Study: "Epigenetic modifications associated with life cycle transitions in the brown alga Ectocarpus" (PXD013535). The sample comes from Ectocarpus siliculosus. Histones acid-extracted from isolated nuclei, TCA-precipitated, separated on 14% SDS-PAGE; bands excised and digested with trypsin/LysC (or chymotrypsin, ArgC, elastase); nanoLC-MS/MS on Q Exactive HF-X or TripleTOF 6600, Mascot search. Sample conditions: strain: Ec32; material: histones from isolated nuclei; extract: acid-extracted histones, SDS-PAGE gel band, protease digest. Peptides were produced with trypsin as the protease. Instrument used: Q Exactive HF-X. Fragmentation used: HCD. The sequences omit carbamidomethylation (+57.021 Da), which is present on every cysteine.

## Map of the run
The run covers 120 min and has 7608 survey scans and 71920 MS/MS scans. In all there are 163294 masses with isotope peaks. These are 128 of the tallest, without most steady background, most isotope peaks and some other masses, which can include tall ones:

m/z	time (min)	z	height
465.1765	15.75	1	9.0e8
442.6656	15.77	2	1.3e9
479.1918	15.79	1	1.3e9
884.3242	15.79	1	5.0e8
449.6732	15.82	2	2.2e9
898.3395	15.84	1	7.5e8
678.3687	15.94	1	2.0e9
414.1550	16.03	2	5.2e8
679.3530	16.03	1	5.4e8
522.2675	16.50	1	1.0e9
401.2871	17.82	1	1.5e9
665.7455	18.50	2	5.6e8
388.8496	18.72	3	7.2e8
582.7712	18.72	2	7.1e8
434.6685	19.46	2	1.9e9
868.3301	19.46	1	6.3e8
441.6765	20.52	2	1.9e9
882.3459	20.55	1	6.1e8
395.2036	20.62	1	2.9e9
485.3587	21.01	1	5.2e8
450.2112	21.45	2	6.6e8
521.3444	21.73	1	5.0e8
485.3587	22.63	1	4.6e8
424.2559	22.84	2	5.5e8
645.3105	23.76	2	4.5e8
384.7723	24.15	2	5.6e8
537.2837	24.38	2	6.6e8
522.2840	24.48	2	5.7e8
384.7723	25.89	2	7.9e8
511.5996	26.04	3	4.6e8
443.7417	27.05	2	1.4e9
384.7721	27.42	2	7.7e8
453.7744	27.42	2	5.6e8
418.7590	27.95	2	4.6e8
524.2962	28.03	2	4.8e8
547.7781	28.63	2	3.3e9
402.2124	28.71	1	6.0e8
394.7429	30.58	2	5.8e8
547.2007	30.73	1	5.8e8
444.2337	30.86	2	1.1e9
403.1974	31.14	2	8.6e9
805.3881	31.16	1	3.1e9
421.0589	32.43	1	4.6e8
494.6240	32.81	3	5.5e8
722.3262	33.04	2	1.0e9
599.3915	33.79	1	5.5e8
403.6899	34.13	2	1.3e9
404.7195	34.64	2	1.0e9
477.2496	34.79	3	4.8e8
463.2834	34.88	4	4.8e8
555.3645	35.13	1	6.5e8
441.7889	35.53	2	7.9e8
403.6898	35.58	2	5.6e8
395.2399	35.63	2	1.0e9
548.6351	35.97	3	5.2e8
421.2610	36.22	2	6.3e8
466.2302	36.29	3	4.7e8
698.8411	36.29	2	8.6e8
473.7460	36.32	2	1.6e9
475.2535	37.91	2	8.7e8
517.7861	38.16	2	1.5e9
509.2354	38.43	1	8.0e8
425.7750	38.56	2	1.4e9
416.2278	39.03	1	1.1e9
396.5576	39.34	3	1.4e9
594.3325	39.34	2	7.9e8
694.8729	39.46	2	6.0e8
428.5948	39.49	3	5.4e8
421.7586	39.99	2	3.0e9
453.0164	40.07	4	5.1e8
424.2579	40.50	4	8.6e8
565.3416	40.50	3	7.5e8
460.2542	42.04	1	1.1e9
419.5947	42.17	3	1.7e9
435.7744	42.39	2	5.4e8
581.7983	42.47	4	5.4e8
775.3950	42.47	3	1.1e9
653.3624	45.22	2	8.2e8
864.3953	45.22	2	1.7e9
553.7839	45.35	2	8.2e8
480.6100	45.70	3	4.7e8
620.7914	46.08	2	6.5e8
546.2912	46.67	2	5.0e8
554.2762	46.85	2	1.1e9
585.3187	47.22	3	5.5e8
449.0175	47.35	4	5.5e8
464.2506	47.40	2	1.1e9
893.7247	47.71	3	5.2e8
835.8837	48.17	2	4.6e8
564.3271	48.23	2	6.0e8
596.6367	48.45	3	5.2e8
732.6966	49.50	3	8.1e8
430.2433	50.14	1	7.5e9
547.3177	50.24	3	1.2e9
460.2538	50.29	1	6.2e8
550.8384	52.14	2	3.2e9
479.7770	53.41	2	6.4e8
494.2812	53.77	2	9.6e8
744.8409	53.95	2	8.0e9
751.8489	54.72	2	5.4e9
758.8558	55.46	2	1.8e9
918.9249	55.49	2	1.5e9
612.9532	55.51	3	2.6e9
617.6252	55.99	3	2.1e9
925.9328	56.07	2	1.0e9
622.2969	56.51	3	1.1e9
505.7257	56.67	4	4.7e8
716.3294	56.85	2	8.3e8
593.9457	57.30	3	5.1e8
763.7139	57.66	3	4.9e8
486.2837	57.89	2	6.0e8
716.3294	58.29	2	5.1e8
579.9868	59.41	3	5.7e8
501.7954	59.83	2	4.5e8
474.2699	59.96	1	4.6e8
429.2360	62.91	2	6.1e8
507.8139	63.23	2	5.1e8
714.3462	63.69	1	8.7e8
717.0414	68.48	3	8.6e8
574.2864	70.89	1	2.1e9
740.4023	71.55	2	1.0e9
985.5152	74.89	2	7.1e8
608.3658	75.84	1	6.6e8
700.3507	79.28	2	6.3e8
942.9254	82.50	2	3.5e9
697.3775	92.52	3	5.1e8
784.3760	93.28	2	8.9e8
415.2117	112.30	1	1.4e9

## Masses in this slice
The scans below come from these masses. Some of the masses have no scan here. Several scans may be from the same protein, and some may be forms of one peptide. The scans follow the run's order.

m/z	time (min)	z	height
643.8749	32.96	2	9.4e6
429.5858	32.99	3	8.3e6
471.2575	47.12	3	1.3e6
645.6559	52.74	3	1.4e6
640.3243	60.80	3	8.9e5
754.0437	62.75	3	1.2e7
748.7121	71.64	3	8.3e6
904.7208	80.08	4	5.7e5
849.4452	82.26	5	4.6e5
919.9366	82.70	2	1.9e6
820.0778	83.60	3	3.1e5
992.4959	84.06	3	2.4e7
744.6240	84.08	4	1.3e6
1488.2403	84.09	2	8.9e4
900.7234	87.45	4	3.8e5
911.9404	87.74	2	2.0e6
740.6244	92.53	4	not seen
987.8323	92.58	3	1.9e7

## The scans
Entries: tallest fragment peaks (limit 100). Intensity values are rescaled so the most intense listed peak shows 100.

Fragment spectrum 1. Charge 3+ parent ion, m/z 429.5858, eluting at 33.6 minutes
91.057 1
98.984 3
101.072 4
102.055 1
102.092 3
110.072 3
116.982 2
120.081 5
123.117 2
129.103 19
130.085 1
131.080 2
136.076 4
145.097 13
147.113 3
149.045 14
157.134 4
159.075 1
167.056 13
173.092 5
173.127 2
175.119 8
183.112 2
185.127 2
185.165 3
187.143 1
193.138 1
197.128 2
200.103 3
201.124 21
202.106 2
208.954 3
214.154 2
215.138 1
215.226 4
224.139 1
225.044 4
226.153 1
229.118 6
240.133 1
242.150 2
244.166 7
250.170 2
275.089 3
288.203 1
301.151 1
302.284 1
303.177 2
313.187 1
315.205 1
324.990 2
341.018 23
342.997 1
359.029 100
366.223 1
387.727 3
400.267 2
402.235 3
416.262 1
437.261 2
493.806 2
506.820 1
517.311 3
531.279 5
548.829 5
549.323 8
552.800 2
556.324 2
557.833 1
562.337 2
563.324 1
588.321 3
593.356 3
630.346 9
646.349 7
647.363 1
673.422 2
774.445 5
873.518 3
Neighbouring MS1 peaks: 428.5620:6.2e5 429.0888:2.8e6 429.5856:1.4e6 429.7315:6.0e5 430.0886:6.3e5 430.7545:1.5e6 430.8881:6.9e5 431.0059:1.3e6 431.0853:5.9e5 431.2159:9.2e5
First choice: TAQLVKETLQR
Reliability: 99%
Protein: ATP synthase subunit beta, chloroplastic (atpB, D1J7B4)
Peak assignments: 101.072 imm Q, 102.055 imm E, 145.097 a2, 173.092 b2, 175.119 y1, 301.151 b3, 303.177 y2, 387.727 y6^2, 416.262 y3, 437.261 y7^2, 493.806 y8^2, 517.311 y4, 548.829 y9-H2O^2, 549.323 y9-NH3^2, 557.833 y9^2, 593.356 y10^2, 646.349 y5, 774.445 y6, 873.518 y7

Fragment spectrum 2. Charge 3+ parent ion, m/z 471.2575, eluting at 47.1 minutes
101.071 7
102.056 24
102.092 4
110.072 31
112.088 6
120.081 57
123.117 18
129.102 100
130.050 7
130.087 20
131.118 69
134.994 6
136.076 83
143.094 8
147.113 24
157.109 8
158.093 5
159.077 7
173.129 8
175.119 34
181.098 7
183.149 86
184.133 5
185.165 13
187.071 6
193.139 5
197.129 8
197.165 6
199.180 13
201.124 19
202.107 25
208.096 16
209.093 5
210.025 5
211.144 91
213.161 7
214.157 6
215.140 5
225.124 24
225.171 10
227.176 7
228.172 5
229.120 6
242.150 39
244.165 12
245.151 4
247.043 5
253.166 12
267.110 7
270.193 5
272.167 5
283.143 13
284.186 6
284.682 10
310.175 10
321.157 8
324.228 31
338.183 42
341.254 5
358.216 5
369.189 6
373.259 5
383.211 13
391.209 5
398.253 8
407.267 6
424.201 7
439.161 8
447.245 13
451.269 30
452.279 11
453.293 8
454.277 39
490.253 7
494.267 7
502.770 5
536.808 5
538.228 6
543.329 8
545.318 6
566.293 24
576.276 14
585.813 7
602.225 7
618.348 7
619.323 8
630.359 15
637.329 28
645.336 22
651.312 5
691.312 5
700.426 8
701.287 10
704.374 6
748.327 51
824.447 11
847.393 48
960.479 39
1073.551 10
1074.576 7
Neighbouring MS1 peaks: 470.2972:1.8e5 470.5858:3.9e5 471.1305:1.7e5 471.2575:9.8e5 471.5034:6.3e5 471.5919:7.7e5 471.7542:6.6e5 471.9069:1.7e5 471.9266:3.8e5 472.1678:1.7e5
First choice: LQPLIVGDEHYK
Reliability: 99%
Protein: ATP synthase subunit beta, chloroplastic (atpB, D1J7B4)
Peak assignments: 101.071 imm Q, 102.056 imm E, 110.072 imm H, 129.102 y1-H2O, 130.087 y1-NH3, 136.076 imm Y, 147.113 y1, 214.157 a2, 225.124 b2-NH3, 242.150 b2, 310.175 y2, 324.228 int PLI, 424.201 y7^2, 439.161 int GDEH, 576.276 y4, 585.813 y10^2, 691.312 y5, 748.327 y6, 847.393 y7, 960.479 y8, 1073.551 y9

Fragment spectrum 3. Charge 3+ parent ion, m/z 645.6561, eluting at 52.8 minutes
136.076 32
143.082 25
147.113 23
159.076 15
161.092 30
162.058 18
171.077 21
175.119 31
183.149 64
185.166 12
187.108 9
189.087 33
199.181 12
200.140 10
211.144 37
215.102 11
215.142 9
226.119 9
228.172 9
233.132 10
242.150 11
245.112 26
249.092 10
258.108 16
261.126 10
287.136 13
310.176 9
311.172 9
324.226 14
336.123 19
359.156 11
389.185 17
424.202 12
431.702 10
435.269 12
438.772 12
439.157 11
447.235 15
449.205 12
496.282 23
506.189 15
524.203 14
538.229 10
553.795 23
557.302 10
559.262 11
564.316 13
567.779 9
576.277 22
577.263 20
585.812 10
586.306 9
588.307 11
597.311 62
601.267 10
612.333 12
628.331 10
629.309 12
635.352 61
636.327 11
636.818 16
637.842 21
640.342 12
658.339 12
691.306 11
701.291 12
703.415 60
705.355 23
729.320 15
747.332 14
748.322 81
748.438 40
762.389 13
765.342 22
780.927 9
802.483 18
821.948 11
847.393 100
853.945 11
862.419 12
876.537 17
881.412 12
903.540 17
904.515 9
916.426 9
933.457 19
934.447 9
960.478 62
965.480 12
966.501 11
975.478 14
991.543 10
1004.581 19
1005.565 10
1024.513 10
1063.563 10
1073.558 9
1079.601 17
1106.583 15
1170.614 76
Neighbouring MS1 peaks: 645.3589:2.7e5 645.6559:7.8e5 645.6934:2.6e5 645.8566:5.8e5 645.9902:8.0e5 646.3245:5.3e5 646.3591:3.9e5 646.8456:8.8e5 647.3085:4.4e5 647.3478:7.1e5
Compared with scan 2, this peptide measures about 523.20 Da heavier. Recurring here: scan 2's y4, y5, y6, y7, y7^2, y8, y9 and y10^2. Moved by the same mass: scan 2's b2 to 765.342 (b7 here).
First choice: STSTM[Oxidation]LQPLIVGDEHYK
Reliability: 99%
Protein: ATP synthase subunit beta, chloroplastic (atpB, D1J7B4)
Peak assignments: 136.076 imm Y, 147.113 y1, 161.092 a2, 171.077 b2-H2O, 189.087 b2, 258.108 b3-H2O, 310.176 y2, 324.226 int PLI, 336.123 int STM[Oxidation], 359.156 b4-H2O, 389.185 int M[Oxidation]LQ, 424.202 y7^2, 439.157 int GDEH, 447.235 y3, 449.205 int STM[Oxidation]L, 506.189 b5-H2O, 524.203 b5, 576.277 y4, 585.812 y10^2, 691.306 y5, 747.332 b7-H2O, 748.322 y6, 765.342 b7, 847.393 y7, 960.478 y8, 975.478 b9, 1073.558 y9, 1170.614 y10

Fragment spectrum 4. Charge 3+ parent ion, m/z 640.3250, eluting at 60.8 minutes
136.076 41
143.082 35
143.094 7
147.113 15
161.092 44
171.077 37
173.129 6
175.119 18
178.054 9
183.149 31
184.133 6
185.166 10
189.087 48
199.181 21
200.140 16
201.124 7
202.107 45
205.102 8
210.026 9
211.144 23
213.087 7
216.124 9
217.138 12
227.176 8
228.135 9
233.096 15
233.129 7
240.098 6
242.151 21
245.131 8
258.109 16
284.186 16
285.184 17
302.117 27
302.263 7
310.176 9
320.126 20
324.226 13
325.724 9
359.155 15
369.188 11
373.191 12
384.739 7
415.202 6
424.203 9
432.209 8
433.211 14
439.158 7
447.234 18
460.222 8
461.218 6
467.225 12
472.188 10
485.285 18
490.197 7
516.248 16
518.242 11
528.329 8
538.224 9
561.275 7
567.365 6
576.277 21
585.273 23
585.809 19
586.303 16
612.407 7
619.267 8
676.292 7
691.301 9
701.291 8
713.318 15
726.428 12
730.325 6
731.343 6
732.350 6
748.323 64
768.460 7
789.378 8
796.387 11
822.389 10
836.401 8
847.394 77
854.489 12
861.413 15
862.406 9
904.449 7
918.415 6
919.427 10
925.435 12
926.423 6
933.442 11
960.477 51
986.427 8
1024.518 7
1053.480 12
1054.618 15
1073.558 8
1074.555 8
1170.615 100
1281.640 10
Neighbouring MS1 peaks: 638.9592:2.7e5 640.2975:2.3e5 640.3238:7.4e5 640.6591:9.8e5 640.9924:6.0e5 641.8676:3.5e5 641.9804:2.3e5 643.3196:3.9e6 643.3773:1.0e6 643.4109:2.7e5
Compared with scan 3, the neutral mass is about 15.99 Da lighter. Shared peaks include scan 3's y5, y6, y7, y7^2, y8, y9, y10 and y10^2.
First choice: STSTMLQPLIVGDEHYK
Reliability: 99%
Protein: ATP synthase subunit beta, chloroplastic (atpB, D1J7B4)
Peak assignments: 136.076 imm Y, 147.113 y1, 161.092 a2, 171.077 b2-H2O, 183.149 int PL-CO, 189.087 b2, 199.181 int LI-CO, 205.102 int TM-CO, 211.144 int PL, 217.138 int ML-CO, 227.176 int LI, 233.096 int TM, 242.151 int LQ, 245.131 int ML, 258.109 b3-H2O, 302.117 int STM-H2O, 310.176 y2, 320.126 int STM, 324.226 int PLI, 359.155 b4-H2O, 373.191 int MLQ, 424.203 y7^2, 433.211 int STML, 439.158 int GDEH, 447.234 y3, 490.197 b5-H2O, 576.277 y4, 585.809 y10^2, 691.301 y5, 731.343 b7-H2O, 748.323 y6, 796.387 b15-H2O^2, 847.394 y7, 960.477 y8, 1073.558 y9, 1074.555 y9 isotope, 1170.615 y10, 1281.640 y11-NH3

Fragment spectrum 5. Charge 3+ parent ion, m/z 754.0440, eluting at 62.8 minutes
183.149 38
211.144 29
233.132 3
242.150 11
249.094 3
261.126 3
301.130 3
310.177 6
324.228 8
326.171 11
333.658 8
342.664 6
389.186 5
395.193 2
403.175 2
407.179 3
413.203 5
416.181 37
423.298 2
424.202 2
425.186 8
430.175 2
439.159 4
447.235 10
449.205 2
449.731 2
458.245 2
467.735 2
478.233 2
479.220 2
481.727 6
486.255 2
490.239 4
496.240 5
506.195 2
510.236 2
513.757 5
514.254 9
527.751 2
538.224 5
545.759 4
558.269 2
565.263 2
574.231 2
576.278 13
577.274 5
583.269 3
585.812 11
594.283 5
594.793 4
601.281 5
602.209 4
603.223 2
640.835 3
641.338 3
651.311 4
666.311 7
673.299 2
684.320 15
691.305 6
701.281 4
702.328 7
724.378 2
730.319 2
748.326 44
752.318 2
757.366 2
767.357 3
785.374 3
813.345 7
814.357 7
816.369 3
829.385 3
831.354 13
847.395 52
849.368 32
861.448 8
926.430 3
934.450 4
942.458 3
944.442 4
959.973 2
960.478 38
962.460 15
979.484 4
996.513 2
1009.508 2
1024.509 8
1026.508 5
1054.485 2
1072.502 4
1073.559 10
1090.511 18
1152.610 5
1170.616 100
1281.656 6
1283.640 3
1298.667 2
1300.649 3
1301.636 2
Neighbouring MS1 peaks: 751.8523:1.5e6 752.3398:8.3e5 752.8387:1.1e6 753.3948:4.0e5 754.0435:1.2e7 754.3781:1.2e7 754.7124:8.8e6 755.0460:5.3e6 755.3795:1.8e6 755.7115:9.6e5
Compared with scan 3, the neutral mass is about 325.16 Da heavier. Shared peaks include that scan's y5, y6, y7, y7^2, y8, y9, y10 and y10^2. Shifted by that mass: that scan's b2 to 514.254 (b5 here), b5 to 849.368 (b8 here), b7 to 1090.511 (b10 here), b9 to 1300.649 (b12 here).
First choice: PLDSTSTM[Oxidation]LQPLIVGDEHYK
Reliability: 99%
Protein: ATP synthase subunit beta, chloroplastic (atpB, D1J7B4)
Peak assignments: 183.149 a2, 211.144 b2, 233.132 int M[Oxidation]L-CO, 242.150 int LQ, 261.126 int M[Oxidation]L, 301.130 int HY, 310.177 y2, 324.228 int PLI, 326.171 b3, 389.186 int M[Oxidation]LQ, 395.193 b4-H2O, 413.203 b4, 423.298 int PLIV, 424.202 y7^2, 430.175 int EHY, 439.159 int GDEH, 447.235 y3, 449.205 int STM[Oxidation]L, 486.255 a5, 496.240 b5-H2O, 514.254 b5, 558.269 y4-H2O, 576.278 y4, 583.269 b6-H2O, 585.812 y10^2, 601.281 b6, 640.835 y11-H2O^2, 641.338 y11-H2O^2 isotope, 673.299 y5-H2O, 684.320 b7-H2O, 691.305 y5, 702.328 b7, 730.319 y6-H2O, 748.326 y6, 785.374 b8-CH4SO, 829.385 y7-H2O, 831.354 b8-H2O, 847.395 y7, 849.368 b8, 944.442 b9-H2O, 960.478 y8, 1026.508 b10-CH4SO, 1072.502 b10-H2O, 1073.559 y9, 1090.511 b10, 1152.610 y10-H2O, 1170.616 y10, 1281.656 y11-NH3, 1298.667 y11, 1300.649 b12

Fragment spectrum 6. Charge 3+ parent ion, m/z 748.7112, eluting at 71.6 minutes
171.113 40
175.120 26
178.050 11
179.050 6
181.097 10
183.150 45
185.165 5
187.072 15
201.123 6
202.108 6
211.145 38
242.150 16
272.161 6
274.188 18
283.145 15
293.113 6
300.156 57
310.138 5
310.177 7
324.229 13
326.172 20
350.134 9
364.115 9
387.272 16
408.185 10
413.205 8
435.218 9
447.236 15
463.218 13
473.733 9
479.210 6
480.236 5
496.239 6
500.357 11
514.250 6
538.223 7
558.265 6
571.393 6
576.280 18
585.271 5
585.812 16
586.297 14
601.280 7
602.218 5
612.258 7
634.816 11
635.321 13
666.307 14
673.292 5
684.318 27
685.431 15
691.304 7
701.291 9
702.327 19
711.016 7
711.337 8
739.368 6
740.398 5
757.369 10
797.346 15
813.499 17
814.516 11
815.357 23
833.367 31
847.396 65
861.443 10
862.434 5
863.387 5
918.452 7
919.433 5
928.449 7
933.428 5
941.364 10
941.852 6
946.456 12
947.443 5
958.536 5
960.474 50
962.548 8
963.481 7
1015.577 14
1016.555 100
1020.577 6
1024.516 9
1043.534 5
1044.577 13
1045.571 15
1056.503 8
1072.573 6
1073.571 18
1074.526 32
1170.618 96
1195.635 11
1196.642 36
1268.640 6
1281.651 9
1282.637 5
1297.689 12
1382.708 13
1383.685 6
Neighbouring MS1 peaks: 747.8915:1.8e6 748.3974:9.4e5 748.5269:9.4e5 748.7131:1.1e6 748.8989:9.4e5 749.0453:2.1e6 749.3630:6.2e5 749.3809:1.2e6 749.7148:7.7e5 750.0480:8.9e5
Against scan 5, the neutral mass is about 16.00 Da lighter. The peaks in common include that scan's y3, y4, y5, y7, y8, y9, y10 and y10^2. Moved by the same mass: scan 5's b8 to 833.367, b10 to 1074.526.
First choice: PLDSTSTMLQPLIVGDEHYK
Reliability: 99%
Protein: ATP synthase subunit beta, chloroplastic (atpB, D1J7B4)
Peak assignments: 183.150 a2, 211.145 b2, 242.150 int LQ, 310.177 y2, 324.229 int PLI, 326.172 b3, 413.205 b4, 447.236 y3, 496.239 b5-H2O, 514.250 b5, 558.265 y4-H2O, 576.280 y4, 585.812 y10^2, 601.280 b6, 673.292 y5-H2O, 684.318 b7-H2O, 691.304 y5, 702.327 b7, 815.357 b8-H2O, 833.367 b8, 847.396 y7, 928.449 b9-H2O, 946.456 b9, 960.474 y8, 1056.503 b10-H2O, 1073.571 y9, 1074.526 b10, 1170.618 y10, 1281.651 y11-NH3

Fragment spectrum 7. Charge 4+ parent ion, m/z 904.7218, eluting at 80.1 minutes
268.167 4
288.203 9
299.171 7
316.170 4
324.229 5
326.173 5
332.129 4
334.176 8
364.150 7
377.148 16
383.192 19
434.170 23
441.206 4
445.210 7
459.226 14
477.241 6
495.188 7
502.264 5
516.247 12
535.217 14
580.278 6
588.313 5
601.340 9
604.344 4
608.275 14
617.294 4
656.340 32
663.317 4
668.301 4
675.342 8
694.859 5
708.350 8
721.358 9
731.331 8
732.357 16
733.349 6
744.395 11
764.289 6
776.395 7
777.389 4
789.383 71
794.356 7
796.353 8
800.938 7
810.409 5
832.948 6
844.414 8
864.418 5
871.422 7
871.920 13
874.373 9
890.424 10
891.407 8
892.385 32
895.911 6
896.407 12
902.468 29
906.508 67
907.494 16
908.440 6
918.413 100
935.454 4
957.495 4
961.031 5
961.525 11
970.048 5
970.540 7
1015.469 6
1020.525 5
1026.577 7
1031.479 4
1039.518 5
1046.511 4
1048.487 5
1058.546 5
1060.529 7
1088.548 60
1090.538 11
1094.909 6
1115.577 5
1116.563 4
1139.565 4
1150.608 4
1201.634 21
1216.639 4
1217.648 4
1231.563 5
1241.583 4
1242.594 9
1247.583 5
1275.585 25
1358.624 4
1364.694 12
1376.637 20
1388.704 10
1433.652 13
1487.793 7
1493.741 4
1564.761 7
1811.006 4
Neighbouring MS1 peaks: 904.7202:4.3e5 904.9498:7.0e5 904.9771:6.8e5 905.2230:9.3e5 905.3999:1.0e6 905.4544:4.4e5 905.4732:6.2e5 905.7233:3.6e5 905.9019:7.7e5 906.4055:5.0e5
First choice: GIYPAVDPLDSTSTM[Oxidation]LQPLIVGDEHYKTAQLVK
Reliability: 90%
Protein: ATP synthase subunit beta, chloroplastic (atpB, D1J7B4)
Peak assignments: 316.170 b3-H2O, 334.176 b3, 502.264 b5, 601.340 b6, 604.344 y16^3, 694.859 y12^2, 744.395 y13^2, 800.938 y14^2, 961.031 y17-H2O^2, 961.525 y17-NH3^2, 970.048 y17^2, 1026.577 y18^2, 1094.909 y30^3, 1150.608 y20^2, 1388.704 y12, 1487.793 y13, 1811.006 y16
Likely also present: IMAEYIWIGGSGQDLR/2 at m/z 904.95, with 288.203 y2, 445.210 b4, 588.313 y5, 608.275 b5, 675.342 y6, 721.358 b6, 789.383 y8, 902.468 y9, 1020.525 b8, 1088.548 y10, 1201.634 y11, 1364.694 y12, 1493.741 y13

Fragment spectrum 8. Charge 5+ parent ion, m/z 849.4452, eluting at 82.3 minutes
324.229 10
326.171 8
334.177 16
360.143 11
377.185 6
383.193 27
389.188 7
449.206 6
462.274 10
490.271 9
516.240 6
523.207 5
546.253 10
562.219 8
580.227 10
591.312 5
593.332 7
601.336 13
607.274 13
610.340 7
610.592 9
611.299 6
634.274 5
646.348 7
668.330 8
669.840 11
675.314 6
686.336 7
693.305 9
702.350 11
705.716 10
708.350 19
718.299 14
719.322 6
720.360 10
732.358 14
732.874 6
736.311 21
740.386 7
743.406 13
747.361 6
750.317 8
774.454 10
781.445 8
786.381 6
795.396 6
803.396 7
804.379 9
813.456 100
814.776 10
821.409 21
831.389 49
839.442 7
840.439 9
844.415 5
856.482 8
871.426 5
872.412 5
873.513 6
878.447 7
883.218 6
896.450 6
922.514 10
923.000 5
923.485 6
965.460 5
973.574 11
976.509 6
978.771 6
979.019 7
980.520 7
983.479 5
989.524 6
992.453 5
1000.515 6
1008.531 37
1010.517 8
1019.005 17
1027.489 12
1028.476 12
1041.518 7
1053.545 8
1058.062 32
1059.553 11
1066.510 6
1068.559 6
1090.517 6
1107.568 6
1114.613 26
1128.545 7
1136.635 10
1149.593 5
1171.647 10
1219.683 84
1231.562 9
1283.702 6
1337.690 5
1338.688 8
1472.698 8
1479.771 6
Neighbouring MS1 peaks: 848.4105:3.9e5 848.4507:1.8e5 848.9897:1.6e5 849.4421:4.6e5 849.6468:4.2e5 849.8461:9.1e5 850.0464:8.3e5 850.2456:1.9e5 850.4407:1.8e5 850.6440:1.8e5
Relative to scan 7, the neutral mass is about 627.33 Da heavier. The peaks in common include that scan's b3 and b6. Moved by the same mass, divided by the ion's charge: scan 7's y12^2 to 1008.531 (y17^2 here), y13^2 to 1058.062 (y18^2 here), y14^2 to 1114.613 (y19^2 here), y16^3 to 813.456 (y21^3 here), y17^2 to 1283.702 (y22^2 here).
First choice: GIYPAVDPLDSTSTM[Oxidation]LQPLIVGDEHYKTAQLVKETLQR
Reliability: 90%
Protein: ATP synthase subunit beta, chloroplastic (atpB, D1J7B4)
Peak assignments: 324.229 int PLI, 326.171 int DPL, 334.177 b3, 383.193 int PAVD, 389.188 int M[Oxidation]LQ, 449.206 int STM[Oxidation]L, 593.332 int PAVDPL, 601.336 b6, 646.348 y5, 705.716 y18^3, 743.406 y19^3, 774.454 y6, 795.396 b8-H2O, 813.456 y21^3, 856.482 y7-NH3, 873.513 y7, 922.514 y15^2, 976.509 y25^3, 1008.531 y17^2, 1041.518 b10, 1058.062 y18^2, 1114.613 y19^2, 1128.545 b11, 1219.683 y21^2, 1283.702 y22^2

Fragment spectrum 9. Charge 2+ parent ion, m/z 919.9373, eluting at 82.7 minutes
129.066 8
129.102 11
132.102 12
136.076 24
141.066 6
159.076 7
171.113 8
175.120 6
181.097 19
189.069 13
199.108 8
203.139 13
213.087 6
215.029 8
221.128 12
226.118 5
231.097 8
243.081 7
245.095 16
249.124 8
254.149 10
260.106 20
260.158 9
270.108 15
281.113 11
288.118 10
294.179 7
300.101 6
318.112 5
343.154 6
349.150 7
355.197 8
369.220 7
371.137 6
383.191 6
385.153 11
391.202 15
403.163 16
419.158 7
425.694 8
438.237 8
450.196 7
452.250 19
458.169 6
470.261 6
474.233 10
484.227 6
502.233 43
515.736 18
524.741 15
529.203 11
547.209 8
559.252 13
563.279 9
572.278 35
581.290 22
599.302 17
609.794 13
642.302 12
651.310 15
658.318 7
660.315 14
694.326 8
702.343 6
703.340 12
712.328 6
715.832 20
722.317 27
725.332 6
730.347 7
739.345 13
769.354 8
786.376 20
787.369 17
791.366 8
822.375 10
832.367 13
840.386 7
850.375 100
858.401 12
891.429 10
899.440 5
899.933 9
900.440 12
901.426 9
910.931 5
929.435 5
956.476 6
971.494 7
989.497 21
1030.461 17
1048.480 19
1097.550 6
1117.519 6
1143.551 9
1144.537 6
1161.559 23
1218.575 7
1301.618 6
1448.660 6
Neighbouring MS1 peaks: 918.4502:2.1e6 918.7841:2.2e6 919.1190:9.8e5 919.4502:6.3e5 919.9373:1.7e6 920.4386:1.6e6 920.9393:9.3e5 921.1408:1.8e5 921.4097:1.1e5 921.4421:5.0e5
First choice: M[Oxidation]PSAVGYQPTLGTEMGAL
Reliability: 98%
Protein: ATP synthase subunit beta, chloroplastic (atpB, D1J7B4)
Peak assignments: 132.102 y1, 136.076 imm Y, 181.097 b2-CH4SO, 203.139 y2, 245.095 b2, 260.106 int MGA, 260.158 y3, 270.108 int GTE-H2O, 288.118 int GTE, 300.101 int EMG-H2O, 318.112 int EMG, 349.150 int GYQ, 355.197 int PSAV, 385.153 b4-H2O, 391.202 y4, 403.163 b4, 419.158 int GTEM, 438.237 b5-CH4SO, 470.261 int PTLGT, 484.227 b5-H2O, 502.233 b5, 559.252 b6, 599.302 int PTLGTE, 658.318 b7-CH4SO, 694.326 a7, 722.317 b7, 786.376 b8-CH4SO, 822.375 a8, 832.367 b8-H2O, 850.375 b8, 910.931 precursor-H2O^2, 971.494 y10-H2O, 989.497 y10, 1030.461 b10-H2O, 1048.480 b10, 1143.551 b11-H2O, 1144.537 b11-NH3, 1161.559 b11, 1218.575 b12, 1301.618 b13-H2O, 1448.660 b14

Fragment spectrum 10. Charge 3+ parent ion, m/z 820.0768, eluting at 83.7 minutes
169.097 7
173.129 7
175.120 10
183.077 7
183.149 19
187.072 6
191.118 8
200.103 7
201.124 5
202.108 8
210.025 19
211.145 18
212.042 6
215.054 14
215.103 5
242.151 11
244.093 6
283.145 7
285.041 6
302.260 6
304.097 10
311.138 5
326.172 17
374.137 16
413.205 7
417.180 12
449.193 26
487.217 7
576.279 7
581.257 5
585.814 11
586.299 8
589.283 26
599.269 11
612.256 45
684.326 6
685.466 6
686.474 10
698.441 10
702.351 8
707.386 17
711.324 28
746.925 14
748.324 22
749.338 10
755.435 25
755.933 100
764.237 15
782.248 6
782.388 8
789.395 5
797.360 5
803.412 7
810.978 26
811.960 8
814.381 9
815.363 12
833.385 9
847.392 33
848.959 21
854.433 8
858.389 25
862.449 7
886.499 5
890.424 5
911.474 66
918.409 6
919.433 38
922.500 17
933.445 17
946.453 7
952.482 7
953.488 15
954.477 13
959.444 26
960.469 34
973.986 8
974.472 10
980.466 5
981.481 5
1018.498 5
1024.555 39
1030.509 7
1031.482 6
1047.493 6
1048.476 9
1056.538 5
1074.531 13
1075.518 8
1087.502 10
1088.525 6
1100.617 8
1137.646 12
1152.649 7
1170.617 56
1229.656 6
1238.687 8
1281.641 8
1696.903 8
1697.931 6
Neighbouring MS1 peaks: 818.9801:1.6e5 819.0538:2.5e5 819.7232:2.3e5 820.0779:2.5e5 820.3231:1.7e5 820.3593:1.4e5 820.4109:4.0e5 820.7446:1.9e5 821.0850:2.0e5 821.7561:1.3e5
Against scan 6, this peptide measures about 214.10 Da heavier. The peaks in common include scan 6's y4, y7, y8, y10 and y10^2. Moved by the same mass: that scan's b6 to 815.363 (b8 here).
First choice: VDPLDSTSTMLQPLIVGDEHYK
Reliability: 90%
Protein: ATP synthase subunit beta, chloroplastic (atpB, D1J7B4)
Peak assignments: 215.103 b2, 576.279 y4, 585.814 y10^2, 748.324 y6, 797.360 b8-H2O, 815.363 b8, 847.392 y7, 960.469 y8, 1056.538 y9-NH3, 1170.617 y10, 1281.641 y11-NH3

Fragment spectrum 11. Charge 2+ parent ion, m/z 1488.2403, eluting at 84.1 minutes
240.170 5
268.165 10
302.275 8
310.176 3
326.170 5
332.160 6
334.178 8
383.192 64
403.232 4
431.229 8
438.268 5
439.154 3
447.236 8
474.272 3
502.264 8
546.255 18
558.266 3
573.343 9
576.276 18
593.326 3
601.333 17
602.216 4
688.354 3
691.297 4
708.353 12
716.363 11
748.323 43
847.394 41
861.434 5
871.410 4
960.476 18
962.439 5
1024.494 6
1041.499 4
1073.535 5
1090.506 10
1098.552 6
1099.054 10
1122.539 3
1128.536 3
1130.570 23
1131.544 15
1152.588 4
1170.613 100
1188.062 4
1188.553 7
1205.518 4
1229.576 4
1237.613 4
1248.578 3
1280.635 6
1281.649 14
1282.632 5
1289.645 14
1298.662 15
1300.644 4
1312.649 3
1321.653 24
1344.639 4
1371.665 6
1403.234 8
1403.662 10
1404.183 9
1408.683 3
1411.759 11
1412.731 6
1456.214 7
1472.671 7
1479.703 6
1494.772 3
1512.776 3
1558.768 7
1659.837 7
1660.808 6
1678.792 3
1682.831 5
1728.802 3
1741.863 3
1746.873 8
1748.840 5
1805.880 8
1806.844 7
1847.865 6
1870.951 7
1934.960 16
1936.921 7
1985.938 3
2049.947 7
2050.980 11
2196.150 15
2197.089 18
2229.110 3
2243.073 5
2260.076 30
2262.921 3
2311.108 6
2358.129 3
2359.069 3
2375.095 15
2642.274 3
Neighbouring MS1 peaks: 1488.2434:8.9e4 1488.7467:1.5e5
Against scan 7, this peptide measures about 640.39 Da lighter. The peaks in common include that scan's b3, b5 and b6. Moved by the same mass: scan 7's y12 to 748.323 (y6 here), y13 to 847.394 (y7 here), y16 to 1170.613 (y10 here).
First choice: GIYPAVDPLDSTSTM[Oxidation]LQPLIVGDEHYK
Reliability: 99%
Protein: ATP synthase subunit beta, chloroplastic (atpB, D1J7B4)
Peak assignments: 268.165 int PAV, 310.176 y2, 326.170 int DPL, 332.160 int YPA, 334.178 b3, 383.192 int PAVD, 403.232 a4, 431.229 b4, 439.154 int GDEH, 447.236 y3, 474.272 a5, 502.264 b5, 558.266 y4-H2O, 576.276 y4, 593.326 int PAVDPL, 601.333 b6, 691.297 y5, 716.363 b7, 748.323 y6, 847.394 y7, 960.476 y8, 1073.535 y19-NH3^2, 1128.536 b11, 1130.570 y20^2, 1152.588 y10-H2O, 1170.613 y10, 1188.062 y21^2, 1237.613 y22^2, 1281.649 y11-NH3, 1289.645 y24-CH4SO^2, 1298.662 y11, 1312.649 y24-H2O^2, 1321.653 y24^2, 1411.759 y12, 1479.703 precursor-NH3^2, 1558.768 y13, 1659.837 y14, 1741.863 b17-CH4SO, 1746.873 y15, 1805.880 b17, 1870.951 y17-CH4SO, 1934.960 y17, 2049.947 y18, 2243.073 y20-NH3, 2260.076 y20, 2358.129 y21-NH3, 2642.274 y24

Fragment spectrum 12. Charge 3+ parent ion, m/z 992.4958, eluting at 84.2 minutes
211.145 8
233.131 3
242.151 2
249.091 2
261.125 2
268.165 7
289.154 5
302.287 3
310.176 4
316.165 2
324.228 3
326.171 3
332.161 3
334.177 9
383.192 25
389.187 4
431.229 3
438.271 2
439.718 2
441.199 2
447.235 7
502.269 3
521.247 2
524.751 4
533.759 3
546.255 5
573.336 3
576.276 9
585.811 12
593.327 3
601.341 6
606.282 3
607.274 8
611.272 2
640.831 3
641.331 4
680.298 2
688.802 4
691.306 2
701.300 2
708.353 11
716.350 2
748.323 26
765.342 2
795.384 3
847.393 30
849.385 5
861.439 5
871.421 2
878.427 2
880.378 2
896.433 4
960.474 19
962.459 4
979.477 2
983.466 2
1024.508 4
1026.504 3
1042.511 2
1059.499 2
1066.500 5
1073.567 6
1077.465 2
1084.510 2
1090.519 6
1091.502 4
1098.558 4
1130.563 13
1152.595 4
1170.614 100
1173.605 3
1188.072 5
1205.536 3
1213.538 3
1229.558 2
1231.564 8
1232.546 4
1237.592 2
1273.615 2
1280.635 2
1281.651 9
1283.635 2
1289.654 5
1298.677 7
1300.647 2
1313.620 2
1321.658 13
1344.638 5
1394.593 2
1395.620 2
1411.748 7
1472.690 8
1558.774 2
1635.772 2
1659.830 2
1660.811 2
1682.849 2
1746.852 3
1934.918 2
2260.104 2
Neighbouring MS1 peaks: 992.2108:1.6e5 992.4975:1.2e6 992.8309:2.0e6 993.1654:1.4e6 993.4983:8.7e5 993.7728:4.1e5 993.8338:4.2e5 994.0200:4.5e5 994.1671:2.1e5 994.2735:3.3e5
The same neutral mass as scan 11, in a different charge state and at about the same time. Recurring here: scan 11's y14, y15, y17, y20, y20^2, y21^2, y22^2 and y24^2.
First choice: GIYPAVDPLDSTSTM[Oxidation]LQPLIVGDEHYK
Reliability: 99%
Protein: ATP synthase subunit beta, chloroplastic (atpB, D1J7B4)
Peak assignments: 211.145 int PL, 242.151 int LQ, 249.091 int TM[Oxidation], 261.125 int YP, 268.165 int PAV, 310.176 y2, 316.165 b3-H2O, 324.228 int PLI, 326.171 int DPL, 332.161 int YPA, 334.177 b3, 383.192 int PAVD, 389.187 int M[Oxidation]LQ, 431.229 b4, 441.199 int DPLD, 447.235 y3, 502.269 b5, 573.336 a6, 576.276 y4, 585.811 y10^2, 593.327 int PAVDPL, 601.341 b6, 640.831 y11-H2O^2, 641.331 y11-NH3^2, 691.306 y5, 716.350 b7, 748.323 y6, 847.393 y7, 960.474 y8, 1073.567 y9, 1098.558 y20-CH4SO^2, 1130.563 y20^2, 1152.595 y10-H2O, 1170.614 y10, 1188.072 y21^2, 1237.592 y22^2, 1281.651 y11-NH3, 1289.654 y24-CH4SO^2, 1298.677 y11, 1321.658 y24^2, 1411.748 y12, 1558.774 y13, 1659.830 y14, 1746.852 y15, 1934.918 y17, 2260.104 y20

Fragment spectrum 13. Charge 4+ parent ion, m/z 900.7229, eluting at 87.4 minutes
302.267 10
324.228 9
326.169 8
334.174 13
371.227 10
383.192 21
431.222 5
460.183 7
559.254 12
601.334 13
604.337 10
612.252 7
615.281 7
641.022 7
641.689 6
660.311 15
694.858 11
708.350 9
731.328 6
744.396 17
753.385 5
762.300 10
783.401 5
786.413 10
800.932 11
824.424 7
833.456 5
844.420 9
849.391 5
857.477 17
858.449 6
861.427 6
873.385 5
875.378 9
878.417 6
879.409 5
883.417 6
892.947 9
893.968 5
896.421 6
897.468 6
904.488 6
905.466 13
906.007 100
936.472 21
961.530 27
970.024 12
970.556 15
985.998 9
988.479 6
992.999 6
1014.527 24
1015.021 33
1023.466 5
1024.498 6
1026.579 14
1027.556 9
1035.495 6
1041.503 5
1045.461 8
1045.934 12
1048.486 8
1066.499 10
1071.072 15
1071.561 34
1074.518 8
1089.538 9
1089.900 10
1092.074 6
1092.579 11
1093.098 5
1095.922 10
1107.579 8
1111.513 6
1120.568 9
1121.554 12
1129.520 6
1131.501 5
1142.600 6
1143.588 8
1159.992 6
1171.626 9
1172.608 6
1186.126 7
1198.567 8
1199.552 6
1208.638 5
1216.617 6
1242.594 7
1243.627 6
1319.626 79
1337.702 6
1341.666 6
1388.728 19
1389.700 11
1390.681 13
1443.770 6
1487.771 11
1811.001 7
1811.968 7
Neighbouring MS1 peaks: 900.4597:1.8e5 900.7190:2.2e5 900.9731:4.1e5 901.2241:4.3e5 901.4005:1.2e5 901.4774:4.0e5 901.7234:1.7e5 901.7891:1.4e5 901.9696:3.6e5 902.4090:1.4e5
Compared with scan 7, the neutral mass is about 16.00 Da lighter. Recurring here: scan 7's y12, y12^2, y13, y13^2, y14^2, y16, y16^3 and y18^2. Moved by the same mass, divided by the ion's charge: that scan's y20^2 to 1142.600.
First choice: GIYPAVDPLDSTSTMLQPLIVGDEHYKTAQLVK
Reliability: 90%
Protein: ATP synthase subunit beta, chloroplastic (atpB, D1J7B4)
Peak assignments: 324.228 int PLI, 326.169 int DPL, 334.174 b3, 383.192 int PAVD, 431.222 b4, 601.334 b6, 604.337 y16^3, 694.858 y12^2, 744.396 y13^2, 800.932 y14^2, 857.477 y15^2, 906.007 y16^2, 961.530 y17-NH3^2, 970.024 y17^2, 1026.579 y18^2, 1041.503 b10, 1092.074 y19^2, 1092.579 y19^2 isotope, 1142.600 y20^2, 1186.126 y21^2, 1337.702 y24^2, 1388.728 y12, 1487.771 y13, 1811.001 y16

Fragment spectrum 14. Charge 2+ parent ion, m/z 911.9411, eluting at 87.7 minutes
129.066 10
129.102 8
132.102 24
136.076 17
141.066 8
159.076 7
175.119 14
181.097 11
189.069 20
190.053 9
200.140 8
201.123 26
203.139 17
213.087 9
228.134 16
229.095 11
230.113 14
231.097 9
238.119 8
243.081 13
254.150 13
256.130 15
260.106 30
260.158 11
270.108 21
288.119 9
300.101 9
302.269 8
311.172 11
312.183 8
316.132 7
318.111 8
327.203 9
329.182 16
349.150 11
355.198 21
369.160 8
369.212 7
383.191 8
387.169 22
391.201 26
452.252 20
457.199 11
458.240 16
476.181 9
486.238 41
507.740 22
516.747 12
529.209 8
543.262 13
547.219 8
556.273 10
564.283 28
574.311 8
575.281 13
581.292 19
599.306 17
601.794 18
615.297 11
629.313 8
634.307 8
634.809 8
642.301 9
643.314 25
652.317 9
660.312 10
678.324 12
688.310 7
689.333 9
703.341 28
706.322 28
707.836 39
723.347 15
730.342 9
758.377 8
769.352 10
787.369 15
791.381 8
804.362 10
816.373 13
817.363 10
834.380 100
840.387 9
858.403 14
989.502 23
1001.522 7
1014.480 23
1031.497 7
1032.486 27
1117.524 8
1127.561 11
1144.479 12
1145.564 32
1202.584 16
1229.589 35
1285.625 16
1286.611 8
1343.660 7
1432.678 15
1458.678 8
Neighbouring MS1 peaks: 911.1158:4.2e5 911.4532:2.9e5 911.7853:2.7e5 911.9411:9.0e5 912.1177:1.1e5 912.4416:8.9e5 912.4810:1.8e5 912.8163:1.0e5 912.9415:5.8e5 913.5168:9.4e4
Compared with scan 9, the neutral mass is about 15.99 Da lighter. Recurring here: scan 9's y1, y2, y3, y4 and y10. Shifted by that mass: scan 9's b4 to 387.169, b5 to 486.238, b6 to 543.262, b7 to 706.322, b8 to 834.380.
First choice: MPSAVGYQPTLGTEMGAL
Reliability: 95%
Protein: ATP synthase subunit beta, chloroplastic (atpB, D1J7B4)
Peak assignments: 132.102 y1, 136.076 imm Y, 203.139 y2, 228.134 int AVG, 238.119 int PSA-H2O, 256.130 int PSA, 260.106 int MGA, 260.158 y3, 270.108 int GTE-H2O, 288.119 int GTE, 300.101 int EMG-H2O, 316.132 b3, 318.111 int EMG, 349.150 int GYQ, 355.198 int PSAV, 369.160 b4-H2O, 369.212 int PTLG, 387.169 b4, 391.201 y4, 458.240 a5, 486.238 b5, 543.262 b6, 575.281 int PSAVGY, 599.306 int PTLGTE, 678.324 a7, 688.310 b7-H2O, 706.322 b7, 816.373 b8-H2O, 817.363 b8-NH3, 834.380 b8, 989.502 y10, 1014.480 b10-H2O, 1032.486 b10, 1127.561 b11-H2O, 1145.564 b11, 1202.584 b12, 1285.625 b13-H2O, 1286.611 b13-NH3, 1432.678 b14

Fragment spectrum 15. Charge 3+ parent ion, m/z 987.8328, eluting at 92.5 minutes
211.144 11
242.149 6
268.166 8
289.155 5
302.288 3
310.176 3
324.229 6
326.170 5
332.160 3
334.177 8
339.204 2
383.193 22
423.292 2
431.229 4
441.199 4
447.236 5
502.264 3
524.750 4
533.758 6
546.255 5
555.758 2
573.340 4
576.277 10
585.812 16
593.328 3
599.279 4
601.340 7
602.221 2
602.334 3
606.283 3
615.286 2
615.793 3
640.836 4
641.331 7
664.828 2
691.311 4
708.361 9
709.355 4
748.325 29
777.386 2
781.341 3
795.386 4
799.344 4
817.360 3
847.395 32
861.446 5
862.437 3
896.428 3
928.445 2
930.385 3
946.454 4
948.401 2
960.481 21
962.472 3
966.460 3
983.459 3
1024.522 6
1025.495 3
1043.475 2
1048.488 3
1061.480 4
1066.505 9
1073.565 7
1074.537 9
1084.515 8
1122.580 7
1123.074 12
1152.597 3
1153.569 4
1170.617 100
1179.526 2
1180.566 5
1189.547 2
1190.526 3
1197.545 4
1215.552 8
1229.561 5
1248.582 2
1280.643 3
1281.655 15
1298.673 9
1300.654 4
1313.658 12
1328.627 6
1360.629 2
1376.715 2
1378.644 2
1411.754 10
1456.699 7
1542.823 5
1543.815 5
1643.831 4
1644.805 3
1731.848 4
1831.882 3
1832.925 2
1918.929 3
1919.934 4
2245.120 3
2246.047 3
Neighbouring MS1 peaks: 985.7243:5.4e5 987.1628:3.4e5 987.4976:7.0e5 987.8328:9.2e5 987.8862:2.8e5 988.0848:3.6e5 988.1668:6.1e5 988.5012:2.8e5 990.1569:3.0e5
First choice: GIYPAVDPLDSTSTMLQPLIVGDEHYK via the M+2 peak
Reliability: 99%
Protein: ATP synthase subunit beta, chloroplastic (atpB, D1J7B4)
Peak assignments: 211.144 int PL, 242.149 int LQ, 268.166 int PAV, 310.176 y2, 324.229 int PLI, 326.170 int DPL, 332.160 int YPA, 334.177 b3, 339.204 int LQP, 383.193 int PAVD, 431.229 b4, 441.199 int DPLD, 447.236 y3, 502.264 b5, 573.340 a6, 576.277 y4, 585.812 y10^2, 593.328 int PAVDPL, 601.340 b6, 640.836 y11-H2O^2, 641.331 y11-NH3^2, 691.311 y5, 748.325 y6, 847.395 y7, 960.481 y8, 1073.565 y9, 1152.597 y10-H2O, 1170.617 y10, 1281.655 y11-NH3, 1298.673 y11, 1313.658 y24^2, 1411.754 y12, 1643.831 y14

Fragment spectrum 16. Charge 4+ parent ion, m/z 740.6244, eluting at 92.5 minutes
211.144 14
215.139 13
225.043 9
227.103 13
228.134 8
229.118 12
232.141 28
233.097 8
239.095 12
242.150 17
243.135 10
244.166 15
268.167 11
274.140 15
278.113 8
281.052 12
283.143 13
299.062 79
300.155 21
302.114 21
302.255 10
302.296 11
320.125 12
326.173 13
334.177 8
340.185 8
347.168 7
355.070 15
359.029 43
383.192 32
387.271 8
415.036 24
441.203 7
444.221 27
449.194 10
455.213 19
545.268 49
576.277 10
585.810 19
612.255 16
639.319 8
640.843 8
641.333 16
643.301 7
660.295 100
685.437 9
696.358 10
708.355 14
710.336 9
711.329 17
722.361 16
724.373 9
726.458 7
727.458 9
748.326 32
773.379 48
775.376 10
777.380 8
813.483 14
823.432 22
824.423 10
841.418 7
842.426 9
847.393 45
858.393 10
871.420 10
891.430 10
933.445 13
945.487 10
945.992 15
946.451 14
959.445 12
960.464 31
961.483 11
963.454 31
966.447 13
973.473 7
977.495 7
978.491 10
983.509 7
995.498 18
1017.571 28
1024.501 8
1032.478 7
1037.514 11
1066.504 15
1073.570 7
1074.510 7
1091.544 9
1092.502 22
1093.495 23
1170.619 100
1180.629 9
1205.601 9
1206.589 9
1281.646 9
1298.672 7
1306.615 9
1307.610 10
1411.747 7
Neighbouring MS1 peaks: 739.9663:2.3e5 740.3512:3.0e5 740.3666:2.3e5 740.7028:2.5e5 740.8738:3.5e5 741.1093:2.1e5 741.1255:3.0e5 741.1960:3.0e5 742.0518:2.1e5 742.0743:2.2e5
Compared with scan 12, the neutral mass is about 16.00 Da lighter. Shared peaks include scan 12's y6, y7, y8, y9, y10, y10^2, y11 and y12.
First choice: GIYPAVDPLDSTSTMLQPLIVGDEHYK
Reliability: 90%
Protein: ATP synthase subunit beta, chloroplastic (atpB, D1J7B4)
Peak assignments: 334.177 b3, 576.277 y4, 585.810 y10^2, 640.843 y11-H2O^2, 641.333 y11-NH3^2, 748.326 y6, 847.393 y7, 960.464 y8, 1073.570 y9, 1170.619 y10, 1281.646 y11-NH3, 1298.672 y11, 1411.747 y12

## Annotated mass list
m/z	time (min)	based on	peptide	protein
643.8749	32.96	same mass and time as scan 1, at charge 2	TAQLVKETLQR	atpB
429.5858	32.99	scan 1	TAQLVKETLQR	atpB
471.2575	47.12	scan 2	LQPLIVGDEHYK	atpB
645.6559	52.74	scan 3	STSTM[Oxidation]LQPLIVGDEHYK	atpB
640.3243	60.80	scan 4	STSTMLQPLIVGDEHYK	atpB
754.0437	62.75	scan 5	PLDSTSTM[Oxidation]LQPLIVGDEHYK	atpB
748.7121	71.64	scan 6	PLDSTSTMLQPLIVGDEHYK	atpB
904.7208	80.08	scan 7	GIYPAVDPLDSTSTM[Oxidation]LQPLIVGDEHYKTAQLVK	atpB
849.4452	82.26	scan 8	GIYPAVDPLDSTSTM[Oxidation]LQPLIVGDEHYKTAQLVKETLQR	atpB
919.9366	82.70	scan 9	M[Oxidation]PSAVGYQPTLGTEMGAL	atpB
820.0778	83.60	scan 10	VDPLDSTSTMLQPLIVGDEHYK	atpB
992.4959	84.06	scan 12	GIYPAVDPLDSTSTM[Oxidation]LQPLIVGDEHYK	atpB
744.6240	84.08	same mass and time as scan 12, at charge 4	GIYPAVDPLDSTSTM[Oxidation]LQPLIVGDEHYK	atpB
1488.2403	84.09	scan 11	GIYPAVDPLDSTSTM[Oxidation]LQPLIVGDEHYK	atpB
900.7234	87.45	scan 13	GIYPAVDPLDSTSTMLQPLIVGDEHYKTAQLVK	atpB
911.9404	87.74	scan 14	MPSAVGYQPTLGTEMGAL	atpB
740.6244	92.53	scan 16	GIYPAVDPLDSTSTMLQPLIVGDEHYK	atpB
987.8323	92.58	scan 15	GIYPAVDPLDSTSTMLQPLIVGDEHYK via the M+2 peak	atpB

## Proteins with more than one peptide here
- Scans 1, 2, 3, 4, 5, 6, 7, 8, 9, 10, 11, 12, 13, 14, 15 and 16: 9 peptides of ATP synthase subunit beta, chloroplastic (atpB, D1J7B4). These scans cover residues 281-298 and 349-386 of its 481 residues.